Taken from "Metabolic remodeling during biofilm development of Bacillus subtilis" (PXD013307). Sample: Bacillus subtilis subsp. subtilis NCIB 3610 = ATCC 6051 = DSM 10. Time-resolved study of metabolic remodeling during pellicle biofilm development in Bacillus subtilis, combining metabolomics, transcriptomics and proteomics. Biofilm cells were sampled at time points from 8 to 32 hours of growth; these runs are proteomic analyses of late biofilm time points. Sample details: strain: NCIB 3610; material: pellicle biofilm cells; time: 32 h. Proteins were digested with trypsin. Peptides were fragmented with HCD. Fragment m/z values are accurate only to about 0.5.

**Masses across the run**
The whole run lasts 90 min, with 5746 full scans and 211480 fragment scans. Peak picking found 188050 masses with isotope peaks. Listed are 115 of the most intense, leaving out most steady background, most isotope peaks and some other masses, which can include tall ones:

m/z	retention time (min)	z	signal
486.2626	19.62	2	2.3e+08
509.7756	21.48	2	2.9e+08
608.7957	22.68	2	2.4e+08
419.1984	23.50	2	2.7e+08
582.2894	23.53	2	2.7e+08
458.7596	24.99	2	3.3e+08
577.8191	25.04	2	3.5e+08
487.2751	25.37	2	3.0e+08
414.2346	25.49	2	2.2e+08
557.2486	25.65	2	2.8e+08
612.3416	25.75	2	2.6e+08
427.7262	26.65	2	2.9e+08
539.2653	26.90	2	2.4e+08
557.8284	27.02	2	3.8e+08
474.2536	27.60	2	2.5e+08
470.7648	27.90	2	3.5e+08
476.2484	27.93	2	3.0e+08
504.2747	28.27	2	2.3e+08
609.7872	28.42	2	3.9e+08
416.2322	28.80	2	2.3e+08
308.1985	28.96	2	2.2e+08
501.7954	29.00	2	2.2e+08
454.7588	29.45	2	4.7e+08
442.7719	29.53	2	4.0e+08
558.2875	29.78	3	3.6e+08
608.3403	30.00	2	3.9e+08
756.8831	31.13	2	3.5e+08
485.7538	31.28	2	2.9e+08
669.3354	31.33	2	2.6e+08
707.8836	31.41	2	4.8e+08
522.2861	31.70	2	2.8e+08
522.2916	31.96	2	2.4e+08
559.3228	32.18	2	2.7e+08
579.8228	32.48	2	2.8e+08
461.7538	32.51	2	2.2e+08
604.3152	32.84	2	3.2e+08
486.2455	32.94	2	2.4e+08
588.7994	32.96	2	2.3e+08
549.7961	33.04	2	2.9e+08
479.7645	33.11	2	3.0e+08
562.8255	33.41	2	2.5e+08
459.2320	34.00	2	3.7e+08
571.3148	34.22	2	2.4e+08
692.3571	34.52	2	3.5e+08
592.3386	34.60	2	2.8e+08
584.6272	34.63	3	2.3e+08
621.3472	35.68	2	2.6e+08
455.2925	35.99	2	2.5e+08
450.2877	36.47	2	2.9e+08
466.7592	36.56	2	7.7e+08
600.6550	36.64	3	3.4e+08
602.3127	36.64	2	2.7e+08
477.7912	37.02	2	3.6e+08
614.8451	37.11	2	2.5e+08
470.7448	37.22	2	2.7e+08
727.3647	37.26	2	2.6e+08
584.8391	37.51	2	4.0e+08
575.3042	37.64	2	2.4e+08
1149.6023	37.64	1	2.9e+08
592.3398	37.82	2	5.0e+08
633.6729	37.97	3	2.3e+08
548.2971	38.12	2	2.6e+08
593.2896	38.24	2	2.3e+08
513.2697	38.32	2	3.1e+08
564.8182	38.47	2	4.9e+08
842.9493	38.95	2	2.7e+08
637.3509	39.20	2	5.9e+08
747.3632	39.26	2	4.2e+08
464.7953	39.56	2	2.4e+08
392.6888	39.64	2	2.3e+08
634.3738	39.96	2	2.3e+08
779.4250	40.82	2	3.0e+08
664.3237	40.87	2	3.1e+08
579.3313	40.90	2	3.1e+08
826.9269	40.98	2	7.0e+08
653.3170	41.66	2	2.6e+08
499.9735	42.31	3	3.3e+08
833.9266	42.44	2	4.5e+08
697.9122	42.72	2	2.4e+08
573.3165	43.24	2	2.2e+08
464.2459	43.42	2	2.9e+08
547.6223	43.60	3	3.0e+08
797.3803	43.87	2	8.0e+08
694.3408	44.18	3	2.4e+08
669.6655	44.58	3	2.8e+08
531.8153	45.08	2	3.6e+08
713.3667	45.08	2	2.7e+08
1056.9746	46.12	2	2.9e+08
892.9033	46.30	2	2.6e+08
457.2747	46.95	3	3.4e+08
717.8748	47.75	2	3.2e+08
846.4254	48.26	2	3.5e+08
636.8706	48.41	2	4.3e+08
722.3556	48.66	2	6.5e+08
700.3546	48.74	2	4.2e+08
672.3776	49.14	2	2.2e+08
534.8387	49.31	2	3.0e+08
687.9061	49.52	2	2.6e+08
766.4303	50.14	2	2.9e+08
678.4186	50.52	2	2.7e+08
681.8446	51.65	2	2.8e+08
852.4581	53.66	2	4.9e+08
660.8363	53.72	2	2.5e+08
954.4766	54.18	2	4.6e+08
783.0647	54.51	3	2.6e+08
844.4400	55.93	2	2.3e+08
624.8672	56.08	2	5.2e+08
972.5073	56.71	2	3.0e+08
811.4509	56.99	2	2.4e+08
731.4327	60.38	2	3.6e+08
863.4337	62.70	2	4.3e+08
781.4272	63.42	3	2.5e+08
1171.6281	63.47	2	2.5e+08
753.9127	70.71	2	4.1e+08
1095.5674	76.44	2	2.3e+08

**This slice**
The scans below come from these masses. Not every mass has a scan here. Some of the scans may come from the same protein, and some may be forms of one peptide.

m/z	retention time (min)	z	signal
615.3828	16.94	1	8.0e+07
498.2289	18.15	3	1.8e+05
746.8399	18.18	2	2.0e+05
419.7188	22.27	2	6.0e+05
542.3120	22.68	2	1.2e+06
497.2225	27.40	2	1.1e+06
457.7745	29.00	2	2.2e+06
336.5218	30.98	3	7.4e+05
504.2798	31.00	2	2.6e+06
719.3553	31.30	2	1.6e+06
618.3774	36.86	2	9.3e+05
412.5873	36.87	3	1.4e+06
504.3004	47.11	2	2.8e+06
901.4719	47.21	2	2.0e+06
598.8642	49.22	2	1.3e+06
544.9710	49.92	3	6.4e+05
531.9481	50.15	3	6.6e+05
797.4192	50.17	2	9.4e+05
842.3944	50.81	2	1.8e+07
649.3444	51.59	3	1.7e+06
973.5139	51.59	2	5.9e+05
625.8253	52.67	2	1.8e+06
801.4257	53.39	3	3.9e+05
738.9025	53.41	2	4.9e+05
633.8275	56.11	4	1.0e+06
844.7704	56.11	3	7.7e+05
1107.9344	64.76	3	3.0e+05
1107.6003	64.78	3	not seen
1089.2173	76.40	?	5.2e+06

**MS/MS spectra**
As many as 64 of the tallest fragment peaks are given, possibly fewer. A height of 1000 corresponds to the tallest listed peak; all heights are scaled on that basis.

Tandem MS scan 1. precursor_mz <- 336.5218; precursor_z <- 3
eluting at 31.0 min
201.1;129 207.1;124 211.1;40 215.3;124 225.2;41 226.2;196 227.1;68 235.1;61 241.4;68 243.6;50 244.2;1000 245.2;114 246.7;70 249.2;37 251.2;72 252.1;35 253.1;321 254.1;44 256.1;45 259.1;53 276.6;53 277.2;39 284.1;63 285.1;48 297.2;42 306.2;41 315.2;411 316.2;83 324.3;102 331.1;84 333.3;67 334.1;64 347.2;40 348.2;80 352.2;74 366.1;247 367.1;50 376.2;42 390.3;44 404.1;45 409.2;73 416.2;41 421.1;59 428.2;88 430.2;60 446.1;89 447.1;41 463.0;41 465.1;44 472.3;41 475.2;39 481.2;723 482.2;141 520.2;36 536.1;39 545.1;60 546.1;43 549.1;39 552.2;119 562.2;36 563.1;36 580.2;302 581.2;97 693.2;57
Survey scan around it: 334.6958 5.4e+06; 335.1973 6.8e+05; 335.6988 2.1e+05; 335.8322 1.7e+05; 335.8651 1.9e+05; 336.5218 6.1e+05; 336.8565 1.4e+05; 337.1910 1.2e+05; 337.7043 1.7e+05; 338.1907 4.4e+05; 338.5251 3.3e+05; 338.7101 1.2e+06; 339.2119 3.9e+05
Fragment matches:
mz,ion
244.2,y2+
315.2,y3+
428.2,y4+
366.1,b3+
481.2,b4+
580.2,b5+
348.2,b3-H2O+
201.1,a2+
367.1,b3+ M+1
482.2,b4+ M+1
581.2,b5+ M+1
Proposed peptides: {"DLHDVLAPK": "99%"}

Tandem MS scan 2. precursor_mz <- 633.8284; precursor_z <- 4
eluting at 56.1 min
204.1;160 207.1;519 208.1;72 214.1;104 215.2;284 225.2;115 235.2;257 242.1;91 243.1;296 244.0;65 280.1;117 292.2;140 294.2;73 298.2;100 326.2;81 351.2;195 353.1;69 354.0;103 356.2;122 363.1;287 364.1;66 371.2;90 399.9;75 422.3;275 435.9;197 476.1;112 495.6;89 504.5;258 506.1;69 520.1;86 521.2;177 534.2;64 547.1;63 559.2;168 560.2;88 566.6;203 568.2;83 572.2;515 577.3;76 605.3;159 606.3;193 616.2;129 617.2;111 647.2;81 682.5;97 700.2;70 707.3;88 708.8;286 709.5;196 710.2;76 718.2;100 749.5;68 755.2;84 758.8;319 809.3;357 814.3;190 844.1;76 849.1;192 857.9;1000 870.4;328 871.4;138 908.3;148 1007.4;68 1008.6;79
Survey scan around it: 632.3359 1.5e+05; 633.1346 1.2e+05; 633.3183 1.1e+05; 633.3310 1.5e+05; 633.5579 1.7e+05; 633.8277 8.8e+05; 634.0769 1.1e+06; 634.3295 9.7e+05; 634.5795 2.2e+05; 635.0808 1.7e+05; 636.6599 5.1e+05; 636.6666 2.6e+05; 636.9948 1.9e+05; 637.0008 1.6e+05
Fragment matches:
mz,ion
204.1,y2+
351.2,y3+
422.3,y4+
280.1,y5++
870.4,y8+
435.9,y8++
1007.4,y9+
504.5,y9++
708.8,y12++
758.8,y13++
506.1,y13+++
809.3,y14++
857.9,y15++
572.2,y15+++
908.3,y16++
235.2,b2+
363.1,b3+
605.3,b5+
749.5,y13-H2O++
207.1,a2+
577.3,a5+
364.1,b3+ M+1
871.4,y8+ M+1
Proposed peptides: {"AYQLELTPTVFFDHPTIHAFGK": "99%"}

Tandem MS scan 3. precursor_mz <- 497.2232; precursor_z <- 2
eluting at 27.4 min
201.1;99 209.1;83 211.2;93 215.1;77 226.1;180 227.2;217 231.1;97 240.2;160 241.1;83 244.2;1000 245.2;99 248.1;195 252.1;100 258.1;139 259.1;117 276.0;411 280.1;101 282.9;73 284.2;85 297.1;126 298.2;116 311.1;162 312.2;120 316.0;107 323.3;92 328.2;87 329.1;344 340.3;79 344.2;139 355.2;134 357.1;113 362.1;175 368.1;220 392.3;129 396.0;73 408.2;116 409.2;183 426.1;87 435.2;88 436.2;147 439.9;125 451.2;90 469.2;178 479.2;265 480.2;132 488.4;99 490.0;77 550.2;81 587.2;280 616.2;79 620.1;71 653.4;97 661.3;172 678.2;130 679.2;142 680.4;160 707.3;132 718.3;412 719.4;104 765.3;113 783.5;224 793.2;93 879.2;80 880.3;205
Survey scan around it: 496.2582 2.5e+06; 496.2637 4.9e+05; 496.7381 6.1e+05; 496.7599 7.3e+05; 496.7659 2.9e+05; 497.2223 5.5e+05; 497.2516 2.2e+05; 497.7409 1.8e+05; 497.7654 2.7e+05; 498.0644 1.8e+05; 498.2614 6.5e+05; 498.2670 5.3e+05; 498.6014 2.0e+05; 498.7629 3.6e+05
Fragment matches:
mz,ion
244.2,y2+
357.1,y3+
587.2,y5+
718.3,y6+
439.9,y7++
276.0,b2+
226.1,y2-H2O+
340.3,y3-NH3+
258.1,b2-H2O+
490.0,b4-H2O+
620.1,b5-NH3+
248.1,a2+
488.4,parent-H2O++
719.4,y6+ M+1
Proposed peptides: {"DC(cam)MTEIPK": "90%"}

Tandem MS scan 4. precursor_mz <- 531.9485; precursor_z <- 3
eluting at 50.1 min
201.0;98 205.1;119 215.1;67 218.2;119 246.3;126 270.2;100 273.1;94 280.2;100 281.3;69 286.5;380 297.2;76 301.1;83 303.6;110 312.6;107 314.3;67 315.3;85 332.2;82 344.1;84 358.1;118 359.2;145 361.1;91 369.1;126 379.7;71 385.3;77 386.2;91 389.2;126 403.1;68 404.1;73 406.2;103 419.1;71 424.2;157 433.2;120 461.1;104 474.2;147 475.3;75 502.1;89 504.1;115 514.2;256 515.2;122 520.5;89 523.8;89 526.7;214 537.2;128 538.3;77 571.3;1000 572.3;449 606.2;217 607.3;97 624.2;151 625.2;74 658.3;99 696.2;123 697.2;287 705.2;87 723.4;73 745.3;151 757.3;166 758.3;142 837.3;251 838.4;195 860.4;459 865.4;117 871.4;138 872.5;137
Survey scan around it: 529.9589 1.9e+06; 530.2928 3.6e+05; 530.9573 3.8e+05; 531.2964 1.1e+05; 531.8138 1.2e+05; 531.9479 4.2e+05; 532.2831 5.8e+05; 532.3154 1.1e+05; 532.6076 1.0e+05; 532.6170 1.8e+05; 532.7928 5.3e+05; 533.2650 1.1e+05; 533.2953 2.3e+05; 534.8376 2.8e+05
Fragment matches:
mz,ion
361.1,y2+
474.2,y3+
571.3,y4+
286.5,y4++
757.3,y5+
871.4,y6+
424.2,b4+
537.2,b5+
624.2,b6+
312.6,b6++
723.4,b7+
837.3,b8+
419.1,b8++
344.1,y2-NH3+
606.2,b6-H2O+
572.3,y4+ M+1
607.3,b6-H2O+ M+1
625.2,b6+ M+1
Proposed peptides: {"HGQTLSVNWPLWR": "99%"}

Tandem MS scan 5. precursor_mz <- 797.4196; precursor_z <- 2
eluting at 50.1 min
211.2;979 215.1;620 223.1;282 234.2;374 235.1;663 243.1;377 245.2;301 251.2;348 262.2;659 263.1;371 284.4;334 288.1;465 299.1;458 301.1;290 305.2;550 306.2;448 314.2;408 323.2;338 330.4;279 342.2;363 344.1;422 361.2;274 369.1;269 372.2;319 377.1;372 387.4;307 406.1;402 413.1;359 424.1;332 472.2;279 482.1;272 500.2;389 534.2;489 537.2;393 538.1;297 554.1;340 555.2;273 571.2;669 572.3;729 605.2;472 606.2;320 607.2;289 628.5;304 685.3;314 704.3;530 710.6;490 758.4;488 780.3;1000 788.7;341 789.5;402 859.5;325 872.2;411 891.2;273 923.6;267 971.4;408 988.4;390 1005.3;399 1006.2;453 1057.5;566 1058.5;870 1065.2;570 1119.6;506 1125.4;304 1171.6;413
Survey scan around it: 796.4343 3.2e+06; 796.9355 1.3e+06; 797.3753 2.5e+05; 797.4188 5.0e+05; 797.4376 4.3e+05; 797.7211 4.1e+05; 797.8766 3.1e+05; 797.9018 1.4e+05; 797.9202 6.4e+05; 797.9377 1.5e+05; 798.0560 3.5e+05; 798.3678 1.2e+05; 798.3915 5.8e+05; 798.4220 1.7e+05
The same neutral mass as scan 4, at another charge and at about the same time. The peaks in common include scan 4's b4+, b5+, y2+ and y4+.
Fragment matches:
mz,ion
361.2,y2+
571.2,y4+
1057.5,y8+
323.2,b3+
424.1,b4+
537.2,b5+
305.2,b3-H2O+
788.7,parent-H2O++
Proposed peptides: {"HGQTLSVNWPLWR": "99%"}

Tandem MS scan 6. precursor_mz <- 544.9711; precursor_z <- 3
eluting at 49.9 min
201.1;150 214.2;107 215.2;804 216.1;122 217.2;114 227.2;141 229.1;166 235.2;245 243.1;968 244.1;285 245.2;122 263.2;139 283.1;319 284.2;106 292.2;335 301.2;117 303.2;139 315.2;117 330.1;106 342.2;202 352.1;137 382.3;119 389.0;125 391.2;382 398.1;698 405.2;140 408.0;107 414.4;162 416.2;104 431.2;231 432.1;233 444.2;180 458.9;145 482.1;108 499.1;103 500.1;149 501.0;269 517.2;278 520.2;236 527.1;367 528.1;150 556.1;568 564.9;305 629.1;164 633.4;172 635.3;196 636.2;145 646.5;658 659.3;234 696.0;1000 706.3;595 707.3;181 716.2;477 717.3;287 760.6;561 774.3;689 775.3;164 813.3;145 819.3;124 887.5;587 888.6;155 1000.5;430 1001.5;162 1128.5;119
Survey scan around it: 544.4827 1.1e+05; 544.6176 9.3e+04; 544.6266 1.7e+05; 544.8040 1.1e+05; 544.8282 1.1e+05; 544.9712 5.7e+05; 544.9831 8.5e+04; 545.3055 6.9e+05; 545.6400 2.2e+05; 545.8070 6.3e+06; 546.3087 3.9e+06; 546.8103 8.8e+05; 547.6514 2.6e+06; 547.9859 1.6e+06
Fragment matches:
mz,ion
303.2,y2+
431.2,y3+
659.3,y5+
774.3,y6+
887.5,y7+
444.2,y7++
1000.5,y8+
501.0,y8++
1128.5,y9+
564.9,y9++
646.5,y10++
696.0,y11++
760.6,y12++
243.1,b2+
342.2,b3+
633.4,b5+
215.2,a2+
775.3,y6+ M+1
888.6,y7+ M+1
1001.5,y8+ M+1
Proposed peptides: {"IEVYQLIDDIQKR": "99%"}

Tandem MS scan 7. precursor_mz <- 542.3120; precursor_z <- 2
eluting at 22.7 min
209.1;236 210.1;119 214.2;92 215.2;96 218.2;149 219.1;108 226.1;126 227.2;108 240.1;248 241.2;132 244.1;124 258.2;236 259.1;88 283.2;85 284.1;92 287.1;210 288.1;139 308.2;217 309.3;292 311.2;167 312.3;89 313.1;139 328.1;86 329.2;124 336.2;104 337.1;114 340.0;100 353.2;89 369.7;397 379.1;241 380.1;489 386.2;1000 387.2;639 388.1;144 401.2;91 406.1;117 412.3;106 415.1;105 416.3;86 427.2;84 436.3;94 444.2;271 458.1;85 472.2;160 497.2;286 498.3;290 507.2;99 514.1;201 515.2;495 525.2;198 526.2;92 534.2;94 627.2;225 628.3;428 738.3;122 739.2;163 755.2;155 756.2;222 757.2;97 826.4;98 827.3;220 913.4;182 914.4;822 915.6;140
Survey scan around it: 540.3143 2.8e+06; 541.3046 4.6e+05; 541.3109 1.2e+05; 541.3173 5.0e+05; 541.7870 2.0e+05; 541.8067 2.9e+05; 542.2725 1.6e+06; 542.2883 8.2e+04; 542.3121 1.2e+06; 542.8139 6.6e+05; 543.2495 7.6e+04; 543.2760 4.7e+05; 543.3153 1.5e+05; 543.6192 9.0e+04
Fragment matches:
mz,ion
218.2,y2+
386.2,y4+
514.1,y5+
627.2,y6+
755.2,y7+
826.4,y8+
913.4,y9+
329.2,b4+
240.1,b3-H2O+
Proposed peptides: {"AVSAQLQPAAK": "99%"}

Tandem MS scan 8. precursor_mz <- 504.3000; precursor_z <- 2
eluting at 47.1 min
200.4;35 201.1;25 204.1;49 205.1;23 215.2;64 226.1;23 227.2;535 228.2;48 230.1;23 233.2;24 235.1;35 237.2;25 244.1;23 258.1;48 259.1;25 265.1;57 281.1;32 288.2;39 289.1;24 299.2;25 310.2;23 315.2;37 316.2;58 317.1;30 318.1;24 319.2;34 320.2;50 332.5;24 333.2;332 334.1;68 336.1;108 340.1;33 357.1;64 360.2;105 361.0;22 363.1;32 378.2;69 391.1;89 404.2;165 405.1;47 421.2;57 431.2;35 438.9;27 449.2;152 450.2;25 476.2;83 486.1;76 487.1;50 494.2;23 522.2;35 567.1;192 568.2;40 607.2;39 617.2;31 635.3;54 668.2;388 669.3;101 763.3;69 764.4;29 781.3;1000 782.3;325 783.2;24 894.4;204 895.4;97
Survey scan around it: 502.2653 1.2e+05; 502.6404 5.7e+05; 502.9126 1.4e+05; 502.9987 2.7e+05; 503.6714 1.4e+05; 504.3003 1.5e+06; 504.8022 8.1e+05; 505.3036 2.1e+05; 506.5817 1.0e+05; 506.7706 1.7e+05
Fragment matches:
mz,ion
333.2,y2+
404.2,y3+
567.1,y4+
668.2,y5+
781.3,y6+
391.1,y6++
894.4,y7+
227.2,b2+
340.1,b3+
315.2,y2-H2O+
763.3,y6-H2O+
405.1,y3+ M+1
568.2,y4+ M+1
669.3,y5+ M+1
782.3,y6+ M+1
895.4,y7+ M+1
Proposed peptides: {"LLLTYAWK": "99%"}

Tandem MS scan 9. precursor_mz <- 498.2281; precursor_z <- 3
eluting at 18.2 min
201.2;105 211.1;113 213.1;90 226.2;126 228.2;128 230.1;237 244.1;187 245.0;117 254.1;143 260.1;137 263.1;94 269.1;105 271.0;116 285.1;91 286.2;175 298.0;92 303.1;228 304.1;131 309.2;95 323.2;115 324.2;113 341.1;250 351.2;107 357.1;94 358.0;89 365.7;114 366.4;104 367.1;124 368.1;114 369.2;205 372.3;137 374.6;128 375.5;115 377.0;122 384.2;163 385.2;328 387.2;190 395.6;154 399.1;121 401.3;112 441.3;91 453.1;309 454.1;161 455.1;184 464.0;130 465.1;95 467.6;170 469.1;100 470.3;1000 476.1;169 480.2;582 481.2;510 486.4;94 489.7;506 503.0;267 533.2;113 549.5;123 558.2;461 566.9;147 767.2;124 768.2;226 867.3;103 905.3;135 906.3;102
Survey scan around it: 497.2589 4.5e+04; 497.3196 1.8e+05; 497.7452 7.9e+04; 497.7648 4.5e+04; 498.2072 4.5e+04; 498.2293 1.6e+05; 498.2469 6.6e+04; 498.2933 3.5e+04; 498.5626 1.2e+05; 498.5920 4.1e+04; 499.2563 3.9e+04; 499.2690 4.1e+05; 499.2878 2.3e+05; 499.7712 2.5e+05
Fragment matches:
mz,ion
303.1,y2+
533.2,y4+
905.3,y7+
453.1,y7++
503.0,y8++
566.9,y9++
230.1,b3+
Proposed peptides: {"DGGMQVDQETEKR": "99%"}

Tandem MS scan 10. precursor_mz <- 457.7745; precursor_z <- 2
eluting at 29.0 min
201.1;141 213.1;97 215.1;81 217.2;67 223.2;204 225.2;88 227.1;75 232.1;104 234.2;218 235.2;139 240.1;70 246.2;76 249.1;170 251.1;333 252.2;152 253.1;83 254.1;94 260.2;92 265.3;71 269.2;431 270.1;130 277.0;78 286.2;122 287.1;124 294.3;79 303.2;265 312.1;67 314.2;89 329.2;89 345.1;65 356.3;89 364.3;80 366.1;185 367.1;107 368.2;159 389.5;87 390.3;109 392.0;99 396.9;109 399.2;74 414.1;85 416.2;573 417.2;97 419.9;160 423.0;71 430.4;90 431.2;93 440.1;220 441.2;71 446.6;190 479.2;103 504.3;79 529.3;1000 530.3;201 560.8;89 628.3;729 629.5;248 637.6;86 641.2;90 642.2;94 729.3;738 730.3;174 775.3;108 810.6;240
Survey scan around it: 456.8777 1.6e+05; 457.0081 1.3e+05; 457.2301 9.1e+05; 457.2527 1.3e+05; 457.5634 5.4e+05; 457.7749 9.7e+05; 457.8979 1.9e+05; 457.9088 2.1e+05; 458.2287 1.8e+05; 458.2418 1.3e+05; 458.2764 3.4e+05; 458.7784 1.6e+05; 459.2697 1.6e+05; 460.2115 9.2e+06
Fragment matches:
mz,ion
232.1,y2+
303.2,y3+
416.2,y4+
529.3,y5+
265.3,y5++
628.3,y6+
729.3,y7+
287.1,b3+
215.1,y2-NH3+
399.2,y4-NH3+
269.2,b3-H2O+
368.2,b4-H2O+
417.2,y4+ M+1
530.3,y5+ M+1
629.5,y6+ M+1
730.3,y7+ M+1
Proposed peptides: {"NATVILAGR": "99%"}

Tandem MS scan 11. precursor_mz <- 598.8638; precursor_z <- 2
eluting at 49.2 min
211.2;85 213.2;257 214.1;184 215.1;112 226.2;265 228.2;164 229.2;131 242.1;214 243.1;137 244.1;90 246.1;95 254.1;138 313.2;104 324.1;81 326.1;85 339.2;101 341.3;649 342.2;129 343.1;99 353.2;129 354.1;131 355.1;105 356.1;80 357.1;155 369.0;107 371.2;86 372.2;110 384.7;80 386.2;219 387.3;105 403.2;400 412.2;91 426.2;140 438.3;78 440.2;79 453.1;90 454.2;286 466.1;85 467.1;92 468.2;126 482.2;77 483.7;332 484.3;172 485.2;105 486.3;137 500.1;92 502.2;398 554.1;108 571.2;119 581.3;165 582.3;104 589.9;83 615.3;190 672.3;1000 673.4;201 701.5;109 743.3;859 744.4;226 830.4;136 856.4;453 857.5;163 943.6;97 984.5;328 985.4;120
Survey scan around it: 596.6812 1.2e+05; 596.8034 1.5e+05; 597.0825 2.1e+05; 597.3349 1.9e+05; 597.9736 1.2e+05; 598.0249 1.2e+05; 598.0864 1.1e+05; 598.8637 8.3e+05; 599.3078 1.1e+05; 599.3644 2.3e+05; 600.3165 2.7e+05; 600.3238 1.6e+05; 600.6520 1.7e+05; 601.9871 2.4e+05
Fragment matches:
mz,ion
403.2,y3+
502.2,y4+
615.3,y5+
672.3,y6+
743.3,y7+
372.2,y7++
856.4,y8+
984.5,y9+
213.2,b2+
341.3,b3+
454.2,b4+
324.1,b3-NH3+
313.2,a3+
426.2,a4+
589.9,parent-H2O++
673.4,y6+ M+1
744.4,y7+ M+1
857.5,y8+ M+1
985.4,y9+ M+1
Proposed peptides: {"LVQLAGIVPMR": "99%"}

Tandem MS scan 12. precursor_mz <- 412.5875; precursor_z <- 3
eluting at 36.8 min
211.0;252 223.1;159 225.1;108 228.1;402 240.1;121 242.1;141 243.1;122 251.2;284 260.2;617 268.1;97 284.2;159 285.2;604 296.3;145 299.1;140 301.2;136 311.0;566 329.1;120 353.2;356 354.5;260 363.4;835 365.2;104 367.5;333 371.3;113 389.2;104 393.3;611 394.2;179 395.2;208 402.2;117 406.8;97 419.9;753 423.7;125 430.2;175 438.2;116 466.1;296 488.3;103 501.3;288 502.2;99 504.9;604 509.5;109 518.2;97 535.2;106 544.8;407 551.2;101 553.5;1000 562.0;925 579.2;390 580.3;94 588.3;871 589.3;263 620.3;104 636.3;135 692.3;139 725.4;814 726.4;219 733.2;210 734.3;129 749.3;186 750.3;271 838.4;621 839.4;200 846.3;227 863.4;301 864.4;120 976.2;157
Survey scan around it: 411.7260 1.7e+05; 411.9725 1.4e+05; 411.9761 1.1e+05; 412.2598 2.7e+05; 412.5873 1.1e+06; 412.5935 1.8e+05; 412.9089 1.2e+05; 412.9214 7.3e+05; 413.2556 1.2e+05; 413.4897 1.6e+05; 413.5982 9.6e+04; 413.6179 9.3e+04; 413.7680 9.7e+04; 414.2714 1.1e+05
Fragment matches:
mz,ion
260.2,y2+
430.2,y4+
501.3,y5+
251.2,y5++
588.3,y6+
725.4,y7+
363.4,y7++
838.4,y8+
419.9,y8++
504.9,y10++
562.0,y11++
228.1,b2+
285.2,b3+
863.4,b9+
242.1,y2-H2O+
211.0,b2-NH3+
406.8,parent-H2O+++
502.2,y5+ M+1
589.3,y6+ M+1
726.4,y7+ M+1
839.4,y8+ M+1
864.4,b9+ M+1
Proposed peptides: {"LNGILHSAGIIK": "99%"}

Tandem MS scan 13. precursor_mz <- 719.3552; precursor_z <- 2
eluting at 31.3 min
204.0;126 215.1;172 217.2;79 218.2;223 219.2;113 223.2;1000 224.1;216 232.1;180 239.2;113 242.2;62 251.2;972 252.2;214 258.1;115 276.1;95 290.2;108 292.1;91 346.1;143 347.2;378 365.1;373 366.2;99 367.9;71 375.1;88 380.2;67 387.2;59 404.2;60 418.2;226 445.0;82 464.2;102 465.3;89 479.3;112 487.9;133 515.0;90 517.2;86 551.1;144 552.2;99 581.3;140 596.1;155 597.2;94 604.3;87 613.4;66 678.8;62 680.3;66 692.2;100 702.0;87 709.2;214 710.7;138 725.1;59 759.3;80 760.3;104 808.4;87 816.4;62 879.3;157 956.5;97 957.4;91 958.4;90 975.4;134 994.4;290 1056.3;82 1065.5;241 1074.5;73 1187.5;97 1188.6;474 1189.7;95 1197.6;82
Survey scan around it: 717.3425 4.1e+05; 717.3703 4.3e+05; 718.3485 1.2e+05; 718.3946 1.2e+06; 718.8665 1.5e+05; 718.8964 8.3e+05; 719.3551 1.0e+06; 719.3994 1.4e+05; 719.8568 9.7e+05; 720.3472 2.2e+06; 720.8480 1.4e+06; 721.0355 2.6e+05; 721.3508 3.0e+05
Fragment matches:
mz,ion
218.2,y2+
365.1,y3+
464.2,y4+
551.1,y5+
1187.5,y10+
251.2,b2+
596.1,b5+
759.3,b6+
380.2,b6++
347.2,y3-H2O+
956.5,b8-H2O+
1056.3,b9-NH3+
223.2,a2+
366.2,y3+ M+1
Proposed peptides: {"HLSEEYQSVFAK": "99%"}

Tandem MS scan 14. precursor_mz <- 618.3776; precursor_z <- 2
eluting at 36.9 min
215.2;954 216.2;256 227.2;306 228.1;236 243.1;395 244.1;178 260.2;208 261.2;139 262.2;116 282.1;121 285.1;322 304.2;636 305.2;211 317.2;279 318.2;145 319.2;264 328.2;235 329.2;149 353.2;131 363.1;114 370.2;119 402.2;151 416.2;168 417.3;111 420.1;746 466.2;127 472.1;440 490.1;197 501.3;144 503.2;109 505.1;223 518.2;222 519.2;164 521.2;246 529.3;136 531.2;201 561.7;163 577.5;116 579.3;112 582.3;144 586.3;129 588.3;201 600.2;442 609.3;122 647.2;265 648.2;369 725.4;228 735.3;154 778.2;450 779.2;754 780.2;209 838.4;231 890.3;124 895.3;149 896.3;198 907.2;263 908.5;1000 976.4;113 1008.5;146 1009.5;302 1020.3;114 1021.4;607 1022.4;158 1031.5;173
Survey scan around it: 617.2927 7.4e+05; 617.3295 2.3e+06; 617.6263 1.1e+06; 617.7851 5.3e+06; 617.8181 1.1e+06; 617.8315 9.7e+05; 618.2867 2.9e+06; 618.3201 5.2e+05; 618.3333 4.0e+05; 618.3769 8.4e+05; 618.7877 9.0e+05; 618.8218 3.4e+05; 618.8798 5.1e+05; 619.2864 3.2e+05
The same neutral mass as scan 12, in a different charge state and at about the same time. Recurring here: that scan's b3+, y2+, y5+, y6+, y7+, y8+ and y8++.
Fragment matches:
mz,ion
260.2,y2+
501.3,y5+
588.3,y6+
725.4,y7+
838.4,y8+
420.1,y8++
1008.5,y10+
285.1,b3+
648.2,b6+
735.3,b7+
976.4,b10+
370.2,a4+
609.3,parent-H2O++
Proposed peptides: {"LNGILHSAGIIK": "99%"}

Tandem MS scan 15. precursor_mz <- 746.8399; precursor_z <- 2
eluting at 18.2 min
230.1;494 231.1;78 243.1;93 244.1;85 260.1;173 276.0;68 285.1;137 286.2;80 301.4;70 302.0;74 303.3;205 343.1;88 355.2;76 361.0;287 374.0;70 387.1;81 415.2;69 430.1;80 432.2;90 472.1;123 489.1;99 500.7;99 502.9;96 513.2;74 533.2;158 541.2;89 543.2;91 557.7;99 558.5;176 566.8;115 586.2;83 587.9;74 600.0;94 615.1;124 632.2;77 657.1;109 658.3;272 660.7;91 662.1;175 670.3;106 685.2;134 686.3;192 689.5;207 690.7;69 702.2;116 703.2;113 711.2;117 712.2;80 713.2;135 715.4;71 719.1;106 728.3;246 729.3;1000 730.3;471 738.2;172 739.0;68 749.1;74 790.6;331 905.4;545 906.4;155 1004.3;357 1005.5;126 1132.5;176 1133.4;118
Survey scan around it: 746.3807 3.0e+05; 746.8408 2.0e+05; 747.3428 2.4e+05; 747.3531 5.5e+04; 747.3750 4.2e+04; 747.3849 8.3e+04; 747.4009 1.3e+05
The same neutral mass as scan 9, in a different charge state and at about the same time. Recurring here: that scan's b3+, y2+, y4+, y7+, y8++ and y9++.
Fragment matches:
mz,ion
303.3,y2+
432.2,y3+
533.2,y4+
662.1,y5+
790.6,y6+
905.4,y7+
1004.3,y8+
502.9,y8++
1132.5,y9+
566.8,y9++
632.2,y10++
660.7,y11++
689.5,y12++
230.1,b3+
361.0,b4+
489.1,b5+
285.1,y2-H2O+
415.2,y3-NH3+
343.1,b4-H2O+
472.1,b5-NH3+
685.2,b7-H2O+
686.3,b7-NH3+
906.4,y7+ M+1
1005.5,y8+ M+1
1133.4,y9+ M+1
Proposed peptides: {"DGGMQVDQETEKR": "99%"}

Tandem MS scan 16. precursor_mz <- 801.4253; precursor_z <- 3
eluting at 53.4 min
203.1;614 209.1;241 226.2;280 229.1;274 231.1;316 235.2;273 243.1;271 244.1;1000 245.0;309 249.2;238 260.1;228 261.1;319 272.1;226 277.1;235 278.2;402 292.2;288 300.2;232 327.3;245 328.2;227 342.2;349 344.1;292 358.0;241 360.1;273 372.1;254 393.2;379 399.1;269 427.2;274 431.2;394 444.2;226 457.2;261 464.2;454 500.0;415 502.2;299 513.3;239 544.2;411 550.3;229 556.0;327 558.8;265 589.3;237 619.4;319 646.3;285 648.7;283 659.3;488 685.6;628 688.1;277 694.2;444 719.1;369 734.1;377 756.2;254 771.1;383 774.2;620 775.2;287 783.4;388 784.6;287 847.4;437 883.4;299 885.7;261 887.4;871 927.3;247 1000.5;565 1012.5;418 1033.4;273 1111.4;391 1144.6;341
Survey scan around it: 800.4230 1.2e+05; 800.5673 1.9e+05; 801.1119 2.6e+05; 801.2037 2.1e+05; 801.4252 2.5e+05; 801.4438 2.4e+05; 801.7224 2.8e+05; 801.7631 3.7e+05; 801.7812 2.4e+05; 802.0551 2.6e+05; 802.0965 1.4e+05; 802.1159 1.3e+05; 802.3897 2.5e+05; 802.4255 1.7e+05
Relative to scan 6, the neutral mass is about 769.36 Da heavier. The peaks in common include that scan's y3+, y5+, y6+, y7+, y7++, y8+ and y10++. Shifted by that mass: that scan's b2+ to 1012.5 (b9+ here), b3+ to 1111.4 (b10+ here).
Fragment matches:
mz,ion
431.2,y3+
544.2,y4+
659.3,y5+
774.2,y6+
887.4,y7+
444.2,y7++
1000.5,y8+
646.3,y10++
464.2,y11+++
883.4,b8+
1012.5,b9+
1111.4,b10+
556.0,b10++
775.2,y6+ M+1
Proposed peptides: {"(pyro)-QTDVTNKIEVYQLIDDIQKR": "99%"}

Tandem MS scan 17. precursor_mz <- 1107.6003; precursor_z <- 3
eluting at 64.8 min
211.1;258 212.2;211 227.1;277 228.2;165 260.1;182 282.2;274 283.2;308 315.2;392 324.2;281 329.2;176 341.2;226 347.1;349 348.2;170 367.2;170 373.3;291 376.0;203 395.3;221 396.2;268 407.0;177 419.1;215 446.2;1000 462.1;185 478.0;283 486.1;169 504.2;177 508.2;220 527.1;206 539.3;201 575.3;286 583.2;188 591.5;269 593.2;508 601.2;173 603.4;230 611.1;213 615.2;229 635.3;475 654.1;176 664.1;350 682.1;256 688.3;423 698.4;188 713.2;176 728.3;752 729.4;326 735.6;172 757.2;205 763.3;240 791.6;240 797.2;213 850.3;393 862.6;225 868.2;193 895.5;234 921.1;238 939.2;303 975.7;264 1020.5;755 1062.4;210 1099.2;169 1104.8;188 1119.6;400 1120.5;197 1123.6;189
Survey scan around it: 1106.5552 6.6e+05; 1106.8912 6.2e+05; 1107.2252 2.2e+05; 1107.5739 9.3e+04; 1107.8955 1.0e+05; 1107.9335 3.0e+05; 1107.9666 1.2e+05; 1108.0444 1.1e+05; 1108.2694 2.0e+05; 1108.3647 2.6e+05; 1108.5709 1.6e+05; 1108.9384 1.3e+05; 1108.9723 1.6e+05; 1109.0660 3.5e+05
Fragment matches:
mz,ion
446.2,y4+
593.2,y5+
763.3,y7+
850.3,y8+
1020.5,y10+
1119.6,y11+
615.2,b5+
728.3,b6+
939.2,b8+
1123.6,b10+
791.6,b15++
575.3,y5-H2O+
688.3,y6-H2O+
895.5,b17-H2O++
729.4,b6+ M+1
1120.5,y11+ M+1
Proposed peptides: {"KQQVMLPNAIQSDAGPEPIAIVGISGIFPMAK": "90%"}

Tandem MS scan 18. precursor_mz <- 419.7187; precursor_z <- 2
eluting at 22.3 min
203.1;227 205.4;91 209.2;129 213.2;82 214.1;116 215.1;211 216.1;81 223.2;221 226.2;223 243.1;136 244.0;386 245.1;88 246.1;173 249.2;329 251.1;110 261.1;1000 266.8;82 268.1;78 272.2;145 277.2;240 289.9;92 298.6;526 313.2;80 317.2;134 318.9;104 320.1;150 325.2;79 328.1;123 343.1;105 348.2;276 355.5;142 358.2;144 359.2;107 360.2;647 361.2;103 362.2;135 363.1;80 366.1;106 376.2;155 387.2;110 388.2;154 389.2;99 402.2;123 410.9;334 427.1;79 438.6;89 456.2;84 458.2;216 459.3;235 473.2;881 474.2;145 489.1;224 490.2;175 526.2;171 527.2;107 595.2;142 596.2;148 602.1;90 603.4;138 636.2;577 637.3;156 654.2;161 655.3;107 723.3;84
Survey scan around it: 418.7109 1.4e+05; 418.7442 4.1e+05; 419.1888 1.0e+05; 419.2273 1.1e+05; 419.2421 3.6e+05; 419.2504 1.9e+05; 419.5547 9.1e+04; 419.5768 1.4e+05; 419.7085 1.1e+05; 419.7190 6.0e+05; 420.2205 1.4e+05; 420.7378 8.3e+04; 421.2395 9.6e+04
Fragment matches:
mz,ion
261.1,y2+
360.2,y3+
473.2,y4+
636.2,y5+
723.3,y6+
203.1,b2+
366.1,b3+
243.1,y2-H2O+
348.2,b3-H2O+
410.9,parent-H2O++
361.2,y3+ M+1
474.2,y4+ M+1
637.3,y5+ M+1
Proposed peptides: {"DSYLVNK": "85%", "something else": "15%"}

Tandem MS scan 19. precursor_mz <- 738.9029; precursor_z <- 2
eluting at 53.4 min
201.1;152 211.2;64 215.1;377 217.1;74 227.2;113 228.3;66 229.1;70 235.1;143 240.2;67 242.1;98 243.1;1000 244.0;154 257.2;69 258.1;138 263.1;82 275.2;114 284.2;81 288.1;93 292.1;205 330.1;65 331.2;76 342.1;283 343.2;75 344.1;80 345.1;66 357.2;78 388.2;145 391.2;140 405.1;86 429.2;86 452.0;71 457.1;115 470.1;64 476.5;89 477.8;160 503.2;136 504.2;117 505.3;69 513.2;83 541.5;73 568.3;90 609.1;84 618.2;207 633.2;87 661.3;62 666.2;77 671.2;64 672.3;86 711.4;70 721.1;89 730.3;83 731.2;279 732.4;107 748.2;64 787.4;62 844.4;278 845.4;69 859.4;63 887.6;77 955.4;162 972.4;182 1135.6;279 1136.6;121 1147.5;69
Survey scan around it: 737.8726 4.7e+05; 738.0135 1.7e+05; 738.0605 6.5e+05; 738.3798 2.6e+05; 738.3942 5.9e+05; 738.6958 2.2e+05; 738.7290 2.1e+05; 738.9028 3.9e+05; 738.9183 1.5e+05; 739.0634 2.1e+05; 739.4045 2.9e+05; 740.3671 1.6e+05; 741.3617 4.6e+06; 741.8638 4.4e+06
Compared with scan 6, the neutral mass is about 156.10 Da lighter. The peaks in common include scan 6's b2+, b3+ and b5+. Moved by the same mass: scan 6's y3+ to 275.2 (y2+ here), y5+ to 503.2 (y4+ here), y6+ to 618.2 (y5+ here), y7+ to 731.2 (y6+ here), y8+ to 844.4 (y7+ here).
Fragment matches:
mz,ion
275.2,y2+
388.2,y3+
503.2,y4+
618.2,y5+
731.2,y6+
844.4,y7+
972.4,y8+
1135.6,y9+
568.3,y9++
243.1,b2+
342.1,b3+
633.2,b5+
859.4,b7+
257.2,y2-H2O+
258.1,y2-NH3+
357.2,y6-H2O++
955.4,y8-NH3+
215.1,a2+
732.4,y6+ M+1
845.4,y7+ M+1
1136.6,y9+ M+1
Proposed peptides: {"IEVYQLIDDIQK": "99%"}

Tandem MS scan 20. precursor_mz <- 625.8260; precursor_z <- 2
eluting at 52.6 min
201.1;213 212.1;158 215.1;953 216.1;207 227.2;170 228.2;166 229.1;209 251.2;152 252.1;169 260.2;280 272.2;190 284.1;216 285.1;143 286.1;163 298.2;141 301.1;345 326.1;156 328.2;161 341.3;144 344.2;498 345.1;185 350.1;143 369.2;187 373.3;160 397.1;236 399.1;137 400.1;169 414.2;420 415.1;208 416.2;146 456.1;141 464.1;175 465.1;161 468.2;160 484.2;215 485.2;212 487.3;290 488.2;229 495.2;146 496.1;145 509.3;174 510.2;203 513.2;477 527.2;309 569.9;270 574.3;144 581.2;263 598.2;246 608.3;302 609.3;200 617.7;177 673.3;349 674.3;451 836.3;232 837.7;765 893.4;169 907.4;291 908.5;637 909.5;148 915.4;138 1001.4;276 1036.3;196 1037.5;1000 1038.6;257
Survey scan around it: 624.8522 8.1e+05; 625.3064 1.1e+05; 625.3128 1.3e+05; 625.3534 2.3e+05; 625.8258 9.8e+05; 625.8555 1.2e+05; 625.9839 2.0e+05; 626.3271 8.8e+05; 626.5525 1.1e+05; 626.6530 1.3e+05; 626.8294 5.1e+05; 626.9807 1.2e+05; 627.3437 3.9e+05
Fragment matches:
mz,ion
260.2,y2+
373.3,y3+
487.3,y4+
673.3,y5+
836.3,y6+
907.4,y7+
1036.3,y8+
215.1,b2+
344.2,b3+
326.1,b3-H2O+
397.1,b4-H2O+
Proposed peptides: {"DVEAYWNILK": "99%"}

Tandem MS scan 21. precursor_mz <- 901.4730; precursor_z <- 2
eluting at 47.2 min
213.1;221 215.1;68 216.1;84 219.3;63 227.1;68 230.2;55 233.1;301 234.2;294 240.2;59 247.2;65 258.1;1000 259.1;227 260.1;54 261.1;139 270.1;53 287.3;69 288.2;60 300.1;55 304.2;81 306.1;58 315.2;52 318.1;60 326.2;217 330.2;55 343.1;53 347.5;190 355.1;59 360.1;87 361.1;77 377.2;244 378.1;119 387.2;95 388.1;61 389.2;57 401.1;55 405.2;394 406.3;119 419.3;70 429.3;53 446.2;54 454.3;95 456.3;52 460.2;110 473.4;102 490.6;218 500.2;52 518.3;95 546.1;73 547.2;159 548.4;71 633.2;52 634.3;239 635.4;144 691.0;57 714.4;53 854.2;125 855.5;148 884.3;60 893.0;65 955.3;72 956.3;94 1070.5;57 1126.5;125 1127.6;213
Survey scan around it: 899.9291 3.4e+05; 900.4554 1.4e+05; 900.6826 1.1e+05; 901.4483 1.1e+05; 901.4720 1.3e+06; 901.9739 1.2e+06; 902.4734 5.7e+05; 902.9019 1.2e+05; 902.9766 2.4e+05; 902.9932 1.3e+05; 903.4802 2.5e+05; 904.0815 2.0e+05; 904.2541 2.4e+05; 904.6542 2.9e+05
Fragment matches:
mz,ion
460.2,y4+
547.2,y5+
634.3,y6+
854.2,y8+
955.3,y9+
1126.5,y11+
258.1,b3+
405.2,b4+
518.3,b5+
216.1,y2-H2O+
330.2,y3-NH3+
240.2,b3-H2O+
387.2,b4-H2O+
500.2,b5-H2O+
230.2,a3+
377.2,a4+
406.3,b4+ M+1
548.4,y5+ M+1
Proposed peptides: {"TGVFIGTGNTGYSSLLSK": "99%"}

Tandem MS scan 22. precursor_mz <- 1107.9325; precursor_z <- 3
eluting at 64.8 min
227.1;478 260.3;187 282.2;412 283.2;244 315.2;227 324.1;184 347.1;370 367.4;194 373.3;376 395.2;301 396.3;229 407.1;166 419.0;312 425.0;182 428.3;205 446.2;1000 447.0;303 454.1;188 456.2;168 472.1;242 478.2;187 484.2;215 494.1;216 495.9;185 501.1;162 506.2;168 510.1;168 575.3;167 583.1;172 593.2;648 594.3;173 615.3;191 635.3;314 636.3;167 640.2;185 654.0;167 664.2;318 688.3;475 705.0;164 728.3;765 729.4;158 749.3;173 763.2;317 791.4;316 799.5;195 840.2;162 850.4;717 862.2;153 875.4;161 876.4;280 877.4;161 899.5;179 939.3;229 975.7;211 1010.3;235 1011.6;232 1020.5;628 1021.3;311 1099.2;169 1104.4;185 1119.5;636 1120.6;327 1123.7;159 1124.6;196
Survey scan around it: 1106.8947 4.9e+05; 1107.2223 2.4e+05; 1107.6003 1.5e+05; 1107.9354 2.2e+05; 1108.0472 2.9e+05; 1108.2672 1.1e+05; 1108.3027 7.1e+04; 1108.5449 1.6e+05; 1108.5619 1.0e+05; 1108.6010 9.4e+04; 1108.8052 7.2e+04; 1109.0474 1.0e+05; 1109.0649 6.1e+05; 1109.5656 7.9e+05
Fragment matches:
mz,ion
446.2,y4+
593.2,y5+
763.2,y7+
850.4,y8+
1020.5,y10+
1119.5,y11+
484.2,b4+
615.3,b5+
728.3,b6+
1010.3,b9+
791.4,b15++
840.2,b16++
688.3,y6-H2O+
456.2,a4+
447.0,y4+ M+1
594.3,y5+ M+1
729.4,b6+ M+1
1021.3,y10+ M+1
1120.6,y11+ M+1
Proposed peptides: {"KQQVMLPNAIQSDAGPEPIAIVGISGIFPMAK with an M+1 precursor": "90%"}

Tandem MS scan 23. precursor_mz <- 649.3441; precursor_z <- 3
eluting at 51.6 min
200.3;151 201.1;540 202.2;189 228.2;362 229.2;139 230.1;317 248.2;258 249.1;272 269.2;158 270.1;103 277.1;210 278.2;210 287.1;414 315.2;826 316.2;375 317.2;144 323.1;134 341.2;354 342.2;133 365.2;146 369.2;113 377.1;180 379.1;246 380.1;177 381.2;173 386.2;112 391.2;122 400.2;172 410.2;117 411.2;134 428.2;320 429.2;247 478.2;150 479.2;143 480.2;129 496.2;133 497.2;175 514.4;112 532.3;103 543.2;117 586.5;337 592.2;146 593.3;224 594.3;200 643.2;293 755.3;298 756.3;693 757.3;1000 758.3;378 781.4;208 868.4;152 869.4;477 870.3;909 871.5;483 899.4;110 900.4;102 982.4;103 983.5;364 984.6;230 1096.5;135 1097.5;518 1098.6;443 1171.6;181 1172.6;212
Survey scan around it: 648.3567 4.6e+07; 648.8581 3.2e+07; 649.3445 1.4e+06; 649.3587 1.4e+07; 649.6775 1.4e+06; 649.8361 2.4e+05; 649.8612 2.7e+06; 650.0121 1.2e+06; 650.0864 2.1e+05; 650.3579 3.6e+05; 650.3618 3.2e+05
Fragment matches:
mz,ion
365.2,y3+
478.2,y4+
899.4,y9+
514.4,y11++
543.2,y12++
1171.6,y13+
586.5,y13++
643.2,y14++
781.4,y16++
230.1,b2+
287.1,b3+
386.2,b4+
369.2,b4-NH3+
532.3,b5-NH3+
757.3,b7-H2O+
758.3,b7-H2O+ M+1
Proposed peptides: {"DNGVYLISGGAGGLGHIFAK": "99%"}

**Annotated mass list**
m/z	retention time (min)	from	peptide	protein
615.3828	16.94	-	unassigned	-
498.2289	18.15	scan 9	DGGMQVDQETEKR	pksN
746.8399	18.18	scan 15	DGGMQVDQETEKR	pksN
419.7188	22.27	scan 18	DSYLVNK	pksN
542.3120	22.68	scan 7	AVSAQLQPAAK	pksN
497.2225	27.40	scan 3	DC(cam)MTEIPK	pksN
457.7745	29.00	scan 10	NATVILAGR	pksN
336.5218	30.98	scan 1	DLHDVLAPK	pksN
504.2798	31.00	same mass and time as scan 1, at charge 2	DLHDVLAPK	pksN
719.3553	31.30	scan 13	HLSEEYQSVFAK	pksN
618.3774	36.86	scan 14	LNGILHSAGIIK	pksN
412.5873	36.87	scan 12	LNGILHSAGIIK	pksN
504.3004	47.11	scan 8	LLLTYAWK	pksN
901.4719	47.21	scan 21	TGVFIGTGNTGYSSLLSK	pksN
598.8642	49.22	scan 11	LVQLAGIVPMR	pksN
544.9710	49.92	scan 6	IEVYQLIDDIQKR	pksN
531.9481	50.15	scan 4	HGQTLSVNWPLWR	pksN
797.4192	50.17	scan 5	HGQTLSVNWPLWR	pksN
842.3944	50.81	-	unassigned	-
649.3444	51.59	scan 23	DNGVYLISGGAGGLGHIFAK	pksN
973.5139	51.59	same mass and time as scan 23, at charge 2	DNGVYLISGGAGGLGHIFAK	pksN
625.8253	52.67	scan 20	DVEAYWNILK	pksN
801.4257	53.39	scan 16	(pyro)-QTDVTNKIEVYQLIDDIQKR	pksN
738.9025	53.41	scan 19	IEVYQLIDDIQK	pksN
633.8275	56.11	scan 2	AYQLELTPTVFFDHPTIHAFGK	pksN
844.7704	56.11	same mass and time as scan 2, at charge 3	AYQLELTPTVFFDHPTIHAFGK	pksN
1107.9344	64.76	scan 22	KQQVMLPNAIQSDAGPEPIAIVGISGIFPMAK with an M+1 precursor	pksN
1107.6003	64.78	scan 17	KQQVMLPNAIQSDAGPEPIAIVGISGIFPMAK	pksN
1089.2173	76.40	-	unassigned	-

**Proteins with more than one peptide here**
- Scans 1, 2, 3, 4, 5, 6, 7, 8, 9, 10, 11, 12, 13, 14, 15, 16, 17, 18, 19, 20, 21, 22 and 23: 19 peptides of Polyketide synthase PksN (pksN, O31782). These scans cover residues 2177-2196, 2204-2212, 2237-2256, 2260-2278, 2282-2290, 2351-2387, 2498-2531, 2537-2547, 2561-2602, 2606-2613, 2667-2674 and 2691-2708 of its 5488 residues.